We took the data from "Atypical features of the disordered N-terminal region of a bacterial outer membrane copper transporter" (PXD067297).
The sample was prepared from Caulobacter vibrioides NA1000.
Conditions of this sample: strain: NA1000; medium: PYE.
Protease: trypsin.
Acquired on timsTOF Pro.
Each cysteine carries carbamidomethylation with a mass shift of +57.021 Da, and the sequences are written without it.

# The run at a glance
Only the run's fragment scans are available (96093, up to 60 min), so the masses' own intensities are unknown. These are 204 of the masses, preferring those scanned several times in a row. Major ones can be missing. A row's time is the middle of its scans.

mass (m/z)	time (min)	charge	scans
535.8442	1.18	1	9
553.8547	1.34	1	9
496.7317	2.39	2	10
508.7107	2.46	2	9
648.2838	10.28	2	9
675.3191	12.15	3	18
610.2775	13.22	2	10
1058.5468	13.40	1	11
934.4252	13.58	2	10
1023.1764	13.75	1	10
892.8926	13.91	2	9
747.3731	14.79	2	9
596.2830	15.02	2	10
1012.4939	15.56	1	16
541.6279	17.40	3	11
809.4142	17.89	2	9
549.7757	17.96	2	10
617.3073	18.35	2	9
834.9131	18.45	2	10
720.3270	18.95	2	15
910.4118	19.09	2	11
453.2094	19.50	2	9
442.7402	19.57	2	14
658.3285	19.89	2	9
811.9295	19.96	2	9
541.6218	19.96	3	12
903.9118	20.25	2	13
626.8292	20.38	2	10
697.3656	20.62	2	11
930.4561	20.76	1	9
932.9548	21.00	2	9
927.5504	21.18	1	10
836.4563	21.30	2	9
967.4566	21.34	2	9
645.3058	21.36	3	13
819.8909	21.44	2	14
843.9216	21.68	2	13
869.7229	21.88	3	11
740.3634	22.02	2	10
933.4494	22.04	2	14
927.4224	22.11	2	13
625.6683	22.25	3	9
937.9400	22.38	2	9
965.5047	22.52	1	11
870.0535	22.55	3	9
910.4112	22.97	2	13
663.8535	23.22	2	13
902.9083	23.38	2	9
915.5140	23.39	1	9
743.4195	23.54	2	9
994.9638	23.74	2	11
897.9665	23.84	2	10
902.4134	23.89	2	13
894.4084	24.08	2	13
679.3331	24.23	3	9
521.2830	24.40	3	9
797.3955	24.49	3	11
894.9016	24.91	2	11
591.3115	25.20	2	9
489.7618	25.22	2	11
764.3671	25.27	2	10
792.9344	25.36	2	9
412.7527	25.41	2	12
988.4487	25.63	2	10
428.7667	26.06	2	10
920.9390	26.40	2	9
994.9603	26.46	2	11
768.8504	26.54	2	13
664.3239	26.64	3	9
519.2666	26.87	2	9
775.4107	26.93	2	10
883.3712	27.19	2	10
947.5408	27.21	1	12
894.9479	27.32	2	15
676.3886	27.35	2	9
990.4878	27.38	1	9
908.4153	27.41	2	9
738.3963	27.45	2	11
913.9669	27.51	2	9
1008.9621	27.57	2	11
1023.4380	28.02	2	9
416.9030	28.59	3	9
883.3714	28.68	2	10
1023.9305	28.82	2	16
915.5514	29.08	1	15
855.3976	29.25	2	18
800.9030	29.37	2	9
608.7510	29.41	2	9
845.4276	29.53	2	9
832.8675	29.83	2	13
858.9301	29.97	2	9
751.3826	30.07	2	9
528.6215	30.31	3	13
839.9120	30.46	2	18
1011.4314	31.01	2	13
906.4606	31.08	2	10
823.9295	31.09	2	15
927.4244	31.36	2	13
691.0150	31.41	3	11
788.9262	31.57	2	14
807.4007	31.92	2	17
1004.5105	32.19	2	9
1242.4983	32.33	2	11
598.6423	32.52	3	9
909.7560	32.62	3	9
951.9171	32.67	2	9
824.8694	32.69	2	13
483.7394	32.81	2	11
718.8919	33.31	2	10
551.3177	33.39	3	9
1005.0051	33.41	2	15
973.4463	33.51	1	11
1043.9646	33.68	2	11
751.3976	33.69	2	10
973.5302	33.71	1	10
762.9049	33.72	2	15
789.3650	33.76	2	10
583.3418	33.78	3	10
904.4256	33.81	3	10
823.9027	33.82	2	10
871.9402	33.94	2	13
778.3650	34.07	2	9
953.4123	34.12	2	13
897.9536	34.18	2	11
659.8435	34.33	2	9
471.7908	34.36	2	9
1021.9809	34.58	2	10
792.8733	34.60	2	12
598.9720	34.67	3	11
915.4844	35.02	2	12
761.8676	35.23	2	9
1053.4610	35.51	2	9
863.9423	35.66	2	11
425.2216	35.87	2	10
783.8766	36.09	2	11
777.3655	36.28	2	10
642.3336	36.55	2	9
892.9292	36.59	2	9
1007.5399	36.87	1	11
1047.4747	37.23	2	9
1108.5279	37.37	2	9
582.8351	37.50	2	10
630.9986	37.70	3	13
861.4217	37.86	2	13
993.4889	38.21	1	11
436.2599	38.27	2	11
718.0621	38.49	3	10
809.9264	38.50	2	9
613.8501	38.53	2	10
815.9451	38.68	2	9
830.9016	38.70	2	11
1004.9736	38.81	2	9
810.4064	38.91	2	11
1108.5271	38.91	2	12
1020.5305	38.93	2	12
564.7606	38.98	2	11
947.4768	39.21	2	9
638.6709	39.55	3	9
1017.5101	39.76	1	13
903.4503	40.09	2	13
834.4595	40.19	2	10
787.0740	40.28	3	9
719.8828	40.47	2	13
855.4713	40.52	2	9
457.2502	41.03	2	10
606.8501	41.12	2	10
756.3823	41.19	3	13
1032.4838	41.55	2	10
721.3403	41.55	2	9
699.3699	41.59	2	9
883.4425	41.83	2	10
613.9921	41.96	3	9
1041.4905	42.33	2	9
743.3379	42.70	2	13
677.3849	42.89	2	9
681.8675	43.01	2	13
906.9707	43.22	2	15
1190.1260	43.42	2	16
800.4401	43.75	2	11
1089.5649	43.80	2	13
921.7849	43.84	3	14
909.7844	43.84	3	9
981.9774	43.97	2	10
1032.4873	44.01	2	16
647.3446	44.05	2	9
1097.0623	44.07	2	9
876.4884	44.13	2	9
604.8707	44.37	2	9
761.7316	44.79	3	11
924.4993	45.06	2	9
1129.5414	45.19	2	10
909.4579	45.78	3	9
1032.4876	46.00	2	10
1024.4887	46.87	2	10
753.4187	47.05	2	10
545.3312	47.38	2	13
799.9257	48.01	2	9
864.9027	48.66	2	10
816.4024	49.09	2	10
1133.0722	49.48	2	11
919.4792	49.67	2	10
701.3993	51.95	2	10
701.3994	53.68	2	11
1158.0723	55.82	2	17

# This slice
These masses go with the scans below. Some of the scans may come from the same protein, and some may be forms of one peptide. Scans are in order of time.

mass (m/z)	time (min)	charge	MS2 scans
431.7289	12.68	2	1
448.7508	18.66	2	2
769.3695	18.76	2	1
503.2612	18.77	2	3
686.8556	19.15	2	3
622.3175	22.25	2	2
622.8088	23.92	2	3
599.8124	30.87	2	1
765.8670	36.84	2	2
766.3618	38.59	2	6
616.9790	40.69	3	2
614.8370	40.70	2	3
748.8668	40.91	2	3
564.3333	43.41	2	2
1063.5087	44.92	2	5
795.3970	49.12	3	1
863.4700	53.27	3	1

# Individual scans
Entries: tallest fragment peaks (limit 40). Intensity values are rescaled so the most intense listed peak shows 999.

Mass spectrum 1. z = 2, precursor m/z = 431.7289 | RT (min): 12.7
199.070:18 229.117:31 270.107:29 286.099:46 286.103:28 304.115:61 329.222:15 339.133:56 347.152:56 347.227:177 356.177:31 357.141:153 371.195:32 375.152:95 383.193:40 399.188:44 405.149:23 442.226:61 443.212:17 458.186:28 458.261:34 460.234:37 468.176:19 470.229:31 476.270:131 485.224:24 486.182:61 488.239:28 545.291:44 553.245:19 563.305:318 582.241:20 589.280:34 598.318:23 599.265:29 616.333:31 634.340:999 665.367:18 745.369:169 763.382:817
First choice: VEASESLK (confidence 0.99)
Explained peaks: [(347.227, "y3"), (476.270, "y4"), (563.305, "y5"), (634.340, "y6"), (763.382, "y7"), (229.117, "b2"), (329.222, "y3-H2O"), (458.261, "y4-H2O"), (545.291, "y5-H2O"), (616.333, "y6-H2O"), (745.369, "y7-H2O"), (286.103, "SES-H2O internal"), (304.115, "SES internal"), (375.152, "ASES internal")]

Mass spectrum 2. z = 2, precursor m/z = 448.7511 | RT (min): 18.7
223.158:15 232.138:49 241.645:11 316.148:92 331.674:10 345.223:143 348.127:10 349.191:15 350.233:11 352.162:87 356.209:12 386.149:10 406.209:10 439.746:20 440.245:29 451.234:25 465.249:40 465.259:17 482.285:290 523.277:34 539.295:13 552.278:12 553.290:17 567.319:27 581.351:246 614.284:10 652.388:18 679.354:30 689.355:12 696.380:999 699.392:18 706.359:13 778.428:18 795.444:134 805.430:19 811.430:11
First choice: TVDVHIGR (confidence 0.99)
Explained peaks: [(232.138, "y2"), (345.223, "y3"), (482.285, "y4"), (241.645, "y4++"), (581.351, "y5"), (696.380, "y6"), (795.444, "y7"), (316.148, "b3"), (552.278, "b5"), (465.259, "y4-NH3"), (679.354, "y6-NH3"), (778.428, "y7-NH3"), (439.746, "prec-H2O++"), (440.245, "prec-NH3++"), (352.162, "DVH internal")]

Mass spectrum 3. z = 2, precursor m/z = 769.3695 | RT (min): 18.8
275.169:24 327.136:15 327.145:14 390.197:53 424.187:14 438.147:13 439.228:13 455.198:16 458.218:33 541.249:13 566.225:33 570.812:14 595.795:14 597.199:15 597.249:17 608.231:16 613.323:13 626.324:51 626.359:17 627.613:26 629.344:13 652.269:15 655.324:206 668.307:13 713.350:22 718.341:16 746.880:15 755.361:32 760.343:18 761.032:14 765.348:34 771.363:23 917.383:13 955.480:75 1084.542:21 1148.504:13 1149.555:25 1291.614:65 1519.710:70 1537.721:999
First choice: GGNPEQSIEHVDAGK (confidence 0.99)
Explained peaks: [(275.169, "y3"), (390.197, "y4"), (626.324, "y6"), (755.361, "y7"), (955.480, "y9"), (655.324, "y12++"), (455.198, "b5"), (1291.614, "y12-H2O"), (566.225, "b6-NH3"), (652.269, "b7-H2O"), (765.348, "b8-H2O"), (1537.721, "prec")]

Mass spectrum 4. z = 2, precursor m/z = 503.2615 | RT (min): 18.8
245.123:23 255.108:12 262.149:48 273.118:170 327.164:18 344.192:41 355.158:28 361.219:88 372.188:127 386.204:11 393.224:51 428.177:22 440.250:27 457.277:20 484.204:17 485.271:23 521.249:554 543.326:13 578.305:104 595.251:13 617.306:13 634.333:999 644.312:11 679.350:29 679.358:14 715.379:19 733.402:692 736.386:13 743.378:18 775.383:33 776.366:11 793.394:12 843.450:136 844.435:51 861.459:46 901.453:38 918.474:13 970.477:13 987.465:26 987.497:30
First choice: SGQVICVSR (confidence 0.99)
Explained peaks: [(262.149, "y2"), (361.219, "y3"), (521.249, "y4"), (634.333, "y5"), (733.402, "y6"), (861.459, "y7"), (918.474, "y8"), (273.118, "b3"), (372.188, "b4"), (485.271, "b5"), (344.192, "y3-NH3"), (617.306, "y5-NH3"), (843.450, "y7-H2O"), (844.435, "y7-NH3"), (901.453, "y8-NH3"), (255.108, "b3-H2O"), (355.158, "b4-NH3"), (245.123, "a3"), (457.277, "a5")]

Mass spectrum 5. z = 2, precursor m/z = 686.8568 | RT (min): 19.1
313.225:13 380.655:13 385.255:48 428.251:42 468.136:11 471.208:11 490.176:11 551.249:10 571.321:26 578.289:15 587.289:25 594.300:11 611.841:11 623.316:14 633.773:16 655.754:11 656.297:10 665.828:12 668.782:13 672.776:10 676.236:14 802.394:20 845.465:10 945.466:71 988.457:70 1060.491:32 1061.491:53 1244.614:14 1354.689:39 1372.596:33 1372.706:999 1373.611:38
First choice: KALN[+0.9840]GTTDADPIR (confidence 0.99)
Explained peaks: [(385.255, "y3"), (571.321, "y5"), (945.466, "y9"), (1060.491, "y10"), (587.289, "y11++"), (1244.614, "y12"), (313.225, "b3"), (428.251, "b4"), (802.394, "b8"), (988.457, "b10"), (578.289, "y11-H2O++"), (1372.706, "prec")]

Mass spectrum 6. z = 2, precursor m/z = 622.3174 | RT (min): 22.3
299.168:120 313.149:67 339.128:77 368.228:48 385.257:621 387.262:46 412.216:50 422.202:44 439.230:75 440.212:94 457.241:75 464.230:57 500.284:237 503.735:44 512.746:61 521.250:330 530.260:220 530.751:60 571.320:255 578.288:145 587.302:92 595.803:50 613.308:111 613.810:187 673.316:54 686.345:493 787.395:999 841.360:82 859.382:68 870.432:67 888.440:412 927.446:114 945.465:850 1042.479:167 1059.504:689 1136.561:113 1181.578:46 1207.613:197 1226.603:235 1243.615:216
Against scan 5, the neutral mass is about 129.08 Da lighter. The peaks in common include that scan's y3, y5 and y9. Moved by the same mass: scan 5's b4 to 299.168 (b3 here), b8 to 673.316 (b7 here), b10 to 859.382 (b9 here).
First choice: ALNGTTDADPIR (confidence 0.99)
Explained peaks: [(385.257, "y3"), (500.284, "y4"), (571.320, "y5"), (686.345, "y6"), (787.395, "y7"), (888.440, "y8"), (945.465, "y9"), (1059.504, "y10"), (530.260, "y10++"), (299.168, "b3"), (457.241, "b5"), (673.316, "b7"), (859.382, "b9"), (368.228, "y3-NH3"), (870.432, "y8-H2O"), (927.446, "y9-H2O"), (464.230, "y9-H2O++"), (1042.479, "y10-NH3"), (521.250, "y10-H2O++"), (578.288, "y11-NH3++"), (439.230, "b5-H2O"), (440.212, "b5-NH3"), (841.360, "b9-H2O"), (613.308, "prec-H2O++"), (613.810, "prec-NH3++")]

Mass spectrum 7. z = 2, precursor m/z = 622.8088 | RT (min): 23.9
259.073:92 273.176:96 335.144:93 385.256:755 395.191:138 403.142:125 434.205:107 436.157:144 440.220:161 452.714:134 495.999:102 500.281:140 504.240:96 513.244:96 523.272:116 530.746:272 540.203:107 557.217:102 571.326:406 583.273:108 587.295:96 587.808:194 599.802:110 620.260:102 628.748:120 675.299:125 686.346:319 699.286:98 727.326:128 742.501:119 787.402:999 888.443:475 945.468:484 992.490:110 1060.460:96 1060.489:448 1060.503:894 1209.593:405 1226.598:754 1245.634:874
Relative to scan 6, this peptide measures about 0.98 Da heavier. Recurring here: that scan's y3, y4, y5, y6, y7, y8 and y9. Moved by the same mass, divided by the ion's charge: that scan's y10 to 1060.489, y10++ to 530.746.
First choice: ALN[+0.9840]GTTDADPIR (confidence 0.99)
Explained peaks: [(385.256, "y3"), (500.281, "y4"), (571.326, "y5"), (686.346, "y6"), (787.402, "y7"), (888.443, "y8"), (945.468, "y9"), (1060.489, "y10"), (530.746, "y10++"), (587.295, "y11++"), (440.220, "b5-H2O"), (727.326, "b8-H2O")]

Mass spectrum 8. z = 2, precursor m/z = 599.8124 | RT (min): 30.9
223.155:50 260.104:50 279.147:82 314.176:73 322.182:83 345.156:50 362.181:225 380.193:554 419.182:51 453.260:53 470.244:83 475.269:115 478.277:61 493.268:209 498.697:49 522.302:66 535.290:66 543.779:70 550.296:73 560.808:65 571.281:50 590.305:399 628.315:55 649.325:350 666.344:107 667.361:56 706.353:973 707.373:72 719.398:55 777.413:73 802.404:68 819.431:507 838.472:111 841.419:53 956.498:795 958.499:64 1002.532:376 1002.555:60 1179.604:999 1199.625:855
First choice: EIHLGPTEFR (confidence 0.99)
Explained peaks: [(322.182, "y2"), (649.325, "y5"), (706.353, "y6"), (819.431, "y7"), (956.498, "y8"), (535.290, "y9++"), (380.193, "b3"), (493.268, "b4"), (550.296, "b5"), (802.404, "y7-NH3"), (470.244, "y8-NH3++"), (362.181, "b3-H2O"), (475.269, "b4-H2O"), (522.302, "a5")]

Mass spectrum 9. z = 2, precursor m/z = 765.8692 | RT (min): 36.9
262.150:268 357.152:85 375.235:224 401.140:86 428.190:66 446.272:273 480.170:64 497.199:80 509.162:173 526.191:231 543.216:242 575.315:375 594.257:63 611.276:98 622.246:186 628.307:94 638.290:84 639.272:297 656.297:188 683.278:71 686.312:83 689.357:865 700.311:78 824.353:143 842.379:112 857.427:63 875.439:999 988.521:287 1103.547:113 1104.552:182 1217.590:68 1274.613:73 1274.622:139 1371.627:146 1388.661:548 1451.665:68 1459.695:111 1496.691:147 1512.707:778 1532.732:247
First choice: AANGNDLWNEALSR (confidence 0.99)
Explained peaks: [(262.150, "y2"), (375.235, "y3"), (446.272, "y4"), (575.315, "y5"), (689.357, "y6"), (875.439, "y7"), (988.521, "y8"), (1103.547, "y9"), (1217.590, "y10"), (1274.613, "y11"), (1388.661, "y12"), (1459.695, "y13"), (428.190, "b5"), (543.216, "b6"), (656.297, "b7"), (842.379, "b8"), (857.427, "y7-H2O"), (1371.627, "y12-NH3"), (686.312, "y12-NH3++"), (526.191, "b6-NH3"), (638.290, "b7-H2O"), (639.272, "b7-NH3"), (628.307, "a7"), (357.152, "ANGN internal"), (401.140, "NGND internal")]

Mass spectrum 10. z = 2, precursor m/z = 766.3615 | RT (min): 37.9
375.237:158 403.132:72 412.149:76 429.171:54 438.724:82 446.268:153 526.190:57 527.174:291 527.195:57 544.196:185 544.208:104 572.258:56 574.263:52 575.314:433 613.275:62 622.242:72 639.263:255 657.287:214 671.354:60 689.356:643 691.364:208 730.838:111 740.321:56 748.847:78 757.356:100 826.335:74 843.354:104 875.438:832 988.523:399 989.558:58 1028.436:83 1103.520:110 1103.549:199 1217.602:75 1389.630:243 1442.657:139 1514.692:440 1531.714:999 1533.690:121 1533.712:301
Against scan 9, the neutral mass is about 0.98 Da heavier. Shared peaks include that scan's y3, y4, y5, y6, y7, y8, y9 and y10. Moved by the same mass: scan 9's b5 to 429.171, b6 to 544.196, b7 to 657.287, b8 to 843.354, y12 to 1389.630.
First choice: AAN[+0.9840]GNDLWNEALSR (confidence 0.95)
Explained peaks: [(375.237, "y3"), (446.268, "y4"), (575.314, "y5"), (689.356, "y6"), (875.438, "y7"), (988.523, "y8"), (1103.549, "y9"), (1217.602, "y10"), (1389.630, "y12"), (730.838, "y13++"), (429.171, "b5"), (544.196, "b6"), (657.287, "b7"), (843.354, "b8"), (671.354, "y6-H2O"), (1442.657, "y13-H2O"), (412.149, "b5-NH3"), (526.190, "b6-H2O"), (527.174, "b6-NH3"), (639.263, "b7-H2O"), (826.335, "b8-NH3"), (757.356, "prec-H2O++"), (1531.714, "prec")]

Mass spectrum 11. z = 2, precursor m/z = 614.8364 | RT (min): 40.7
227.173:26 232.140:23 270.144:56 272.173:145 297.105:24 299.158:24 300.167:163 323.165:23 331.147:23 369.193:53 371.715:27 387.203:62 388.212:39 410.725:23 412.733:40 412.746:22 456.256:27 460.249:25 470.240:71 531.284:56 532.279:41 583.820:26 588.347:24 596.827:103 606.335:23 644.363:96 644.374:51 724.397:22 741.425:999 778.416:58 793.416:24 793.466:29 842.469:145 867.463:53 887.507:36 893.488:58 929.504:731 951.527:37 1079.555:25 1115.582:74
First choice: LWSTPILAN[+0.9840]GR (confidence 0.95)
Explained peaks: [(232.140, "y2"), (531.284, "y5"), (644.374, "y6"), (741.425, "y7"), (842.469, "y8"), (929.504, "y9"), (1115.582, "y10"), (300.167, "b2"), (387.203, "b3"), (724.397, "y7-NH3"), (412.733, "y8-H2O++"), (456.256, "y9-H2O++"), (369.193, "b3-H2O"), (470.240, "b4-H2O"), (793.466, "b7-H2O"), (272.173, "a2"), (227.173, "IL internal")]

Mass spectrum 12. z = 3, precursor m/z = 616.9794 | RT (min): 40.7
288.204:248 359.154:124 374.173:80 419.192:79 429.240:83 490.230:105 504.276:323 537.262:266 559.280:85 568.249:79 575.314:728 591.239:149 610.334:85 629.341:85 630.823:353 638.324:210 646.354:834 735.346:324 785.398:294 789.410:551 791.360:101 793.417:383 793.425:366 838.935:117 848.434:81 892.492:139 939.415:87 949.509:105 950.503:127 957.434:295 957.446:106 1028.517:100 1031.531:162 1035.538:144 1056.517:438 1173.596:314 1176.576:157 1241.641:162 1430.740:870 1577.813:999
First choice: GDVFAVSHSGVFAATDLR (confidence 0.99)
Explained peaks: [(288.204, "y2"), (504.276, "y4"), (575.314, "y5"), (646.354, "y6"), (793.417, "y7"), (892.492, "y8"), (949.509, "y9"), (1173.596, "y11"), (630.823, "y12++"), (1430.740, "y14"), (1577.813, "y15"), (789.410, "y15++"), (838.935, "y16++"), (419.192, "b4"), (490.230, "b5"), (957.446, "b10"), (1056.517, "b11"), (939.415, "b10-H2O"), (1028.517, "a11"), (359.154, "AATD internal")]

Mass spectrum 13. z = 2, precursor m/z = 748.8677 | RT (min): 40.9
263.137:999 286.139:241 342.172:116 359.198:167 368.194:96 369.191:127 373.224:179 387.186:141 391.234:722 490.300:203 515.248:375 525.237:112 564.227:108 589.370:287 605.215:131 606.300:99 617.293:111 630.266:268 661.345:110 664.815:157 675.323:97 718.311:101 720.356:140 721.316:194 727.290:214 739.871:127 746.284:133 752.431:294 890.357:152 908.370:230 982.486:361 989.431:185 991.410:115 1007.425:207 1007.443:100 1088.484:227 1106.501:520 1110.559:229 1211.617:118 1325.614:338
First choice: GLDTGADDYVVKPF (confidence 0.99)
Explained peaks: [(263.137, "y2"), (391.234, "y3"), (490.300, "y4"), (589.370, "y5"), (752.431, "y6"), (982.486, "y8"), (1110.559, "y10"), (606.300, "y11++"), (720.356, "y13++"), (286.139, "b3"), (387.186, "b4"), (515.248, "b6"), (630.266, "b7"), (908.370, "b9"), (1007.425, "b10"), (1106.501, "b11"), (373.224, "y3-H2O"), (727.290, "b8-H2O"), (890.357, "b9-H2O"), (989.431, "b10-H2O"), (1088.484, "b11-H2O"), (739.871, "prec-H2O++")]

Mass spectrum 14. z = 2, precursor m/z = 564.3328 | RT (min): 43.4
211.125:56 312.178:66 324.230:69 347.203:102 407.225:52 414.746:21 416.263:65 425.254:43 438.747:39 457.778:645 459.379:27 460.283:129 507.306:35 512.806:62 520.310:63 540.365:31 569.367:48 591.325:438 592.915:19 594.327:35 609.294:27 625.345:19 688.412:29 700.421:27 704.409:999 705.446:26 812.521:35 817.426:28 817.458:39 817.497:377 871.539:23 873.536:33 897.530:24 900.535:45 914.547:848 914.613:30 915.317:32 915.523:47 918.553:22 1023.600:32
First choice: NVPIIMLTAR (confidence 0.99)
Explained peaks: [(347.203, "y3"), (460.283, "y4"), (591.325, "y5"), (704.409, "y6"), (817.497, "y7"), (914.547, "y8"), (457.778, "y8++"), (507.306, "y9++"), (897.530, "y8-NH3"), (407.225, "b4-NH3"), (520.310, "b5-NH3"), (324.230, "PII internal")]

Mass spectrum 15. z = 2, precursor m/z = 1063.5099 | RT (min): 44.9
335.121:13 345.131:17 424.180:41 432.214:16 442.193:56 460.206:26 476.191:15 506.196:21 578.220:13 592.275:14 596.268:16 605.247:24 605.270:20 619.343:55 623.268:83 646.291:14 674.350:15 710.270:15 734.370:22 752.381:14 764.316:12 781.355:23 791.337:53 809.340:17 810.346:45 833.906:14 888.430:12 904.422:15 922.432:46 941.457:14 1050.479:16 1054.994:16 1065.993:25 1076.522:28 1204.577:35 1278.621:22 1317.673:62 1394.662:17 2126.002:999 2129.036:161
First choice: ESGSVYWIQDLNDSANLSK (confidence 0.90)
Explained peaks: [(619.343, "y6"), (734.370, "y7"), (1076.522, "y10"), (1204.577, "y11"), (1317.673, "y12"), (752.381, "y13++"), (833.906, "y14++"), (460.206, "b5"), (623.268, "b6"), (809.340, "b7"), (922.432, "b8"), (1050.479, "b9"), (1278.621, "b11"), (442.193, "b5-H2O"), (605.247, "b6-H2O"), (791.337, "b7-H2O"), (904.422, "b8-H2O"), (781.355, "a7"), (1054.994, "prec-NH3++"), (2126.002, "prec")]

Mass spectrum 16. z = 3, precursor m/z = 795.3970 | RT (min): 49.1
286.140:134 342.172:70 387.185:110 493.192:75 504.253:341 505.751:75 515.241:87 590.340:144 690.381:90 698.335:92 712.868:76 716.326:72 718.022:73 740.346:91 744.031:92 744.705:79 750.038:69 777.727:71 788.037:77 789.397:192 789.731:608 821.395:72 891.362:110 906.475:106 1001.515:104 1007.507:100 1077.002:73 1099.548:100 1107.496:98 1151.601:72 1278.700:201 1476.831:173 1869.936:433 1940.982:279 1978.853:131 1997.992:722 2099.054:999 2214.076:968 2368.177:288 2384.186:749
Compared with scan 13, the neutral mass is about 887.45 Da heavier. The peaks in common include scan 13's b3, b4 and b6. Moved by the same mass: scan 13's y3 to 1278.700 (y11 here), y5 to 1476.831 (y13 here), y8 to 1869.936 (y16 here), y10 to 1997.992 (y18 here).
First choice: GLDTGADDYVVKPFSMVELTAR (confidence 0.90)
Explained peaks: [(906.475, "y8"), (1278.700, "y11"), (1476.831, "y13"), (1869.936, "y16"), (1940.982, "y17"), (1997.992, "y18"), (2099.054, "y19"), (2214.076, "y20"), (286.140, "b3"), (387.185, "b4"), (515.241, "b6"), (789.397, "prec-H2O+++"), (789.731, "prec-NH3+++"), (2384.186, "prec"), (493.192, "DDYV internal")]

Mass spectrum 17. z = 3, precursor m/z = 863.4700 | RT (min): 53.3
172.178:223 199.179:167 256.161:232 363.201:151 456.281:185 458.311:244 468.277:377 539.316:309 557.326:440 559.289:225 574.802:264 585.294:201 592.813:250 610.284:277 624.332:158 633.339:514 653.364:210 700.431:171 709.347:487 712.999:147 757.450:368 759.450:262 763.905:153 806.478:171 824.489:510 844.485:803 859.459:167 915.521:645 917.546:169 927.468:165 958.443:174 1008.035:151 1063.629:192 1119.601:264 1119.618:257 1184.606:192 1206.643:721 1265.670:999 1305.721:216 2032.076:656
First choice: ILAASTPAVSGDTVVSGFASGELVALR (confidence 0.90)
Explained peaks: [(458.311, "y4"), (700.431, "y6"), (757.450, "y7"), (844.485, "y8"), (915.521, "y9"), (1119.618, "y11"), (1206.643, "y12"), (1305.721, "y13"), (653.364, "y13++"), (2032.076, "y21"), (456.281, "b5"), (557.326, "b6"), (824.489, "b9"), (1184.606, "b13"), (1008.035, "y21-NH3++"), (539.316, "b6-H2O"), (806.478, "b9-H2O"), (1265.670, "b14-H2O"), (199.179, "a2")]

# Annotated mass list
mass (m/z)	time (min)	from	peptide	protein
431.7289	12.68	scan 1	VEASESLK	bamB
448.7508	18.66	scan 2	TVDVHIGR	phoB
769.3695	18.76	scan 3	GGNPEQSIEHVDAGK	bamB
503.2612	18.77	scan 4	SGQVICVSR	bamB
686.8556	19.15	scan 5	KALN[+0.9840]GTTDADPIR	phoB
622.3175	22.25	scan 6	ALNGTTDADPIR	phoB
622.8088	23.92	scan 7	ALN[+0.9840]GTTDADPIR	phoB
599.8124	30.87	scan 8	EIHLGPTEFR	phoB
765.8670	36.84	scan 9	AANGNDLWNEALSR	bamB
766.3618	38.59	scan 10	AAN[+0.9840]GNDLWNEALSR	bamB
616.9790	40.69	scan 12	GDVFAVSHSGVFAATDLR	bamB
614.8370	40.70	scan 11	LWSTPILAN[+0.9840]GR	bamB
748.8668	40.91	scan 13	GLDTGADDYVVKPF	phoB
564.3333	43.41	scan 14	NVPIIMLTAR	phoB
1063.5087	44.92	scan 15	ESGSVYWIQDLNDSANLSK	bamB
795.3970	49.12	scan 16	GLDTGADDYVVKPFSMVELTAR	phoB
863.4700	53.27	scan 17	ILAASTPAVSGDTVVSGFASGELVALR	bamB

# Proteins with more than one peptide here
- Scans 1, 3, 4, 9, 10, 11, 12, 15 and 17: 8 peptides of Beta-barrel assembly machine (BAM) protein BamB (bamB, A0A0H3C8T6). These scans cover residues 60-67, 86-100, 265-305, 327-344, 373-400 and 412-422 of its 476 residues.
- Scans 2, 5, 6, 7, 8, 13, 14 and 16: 7 peptides of Phosphate regulon transcriptional regulatory protein PhoB (phoB, A0A0H3C4Z4). These scans cover residues 76-85, 94-115, 152-161, 194-201 and 204-216 of its 230 residues.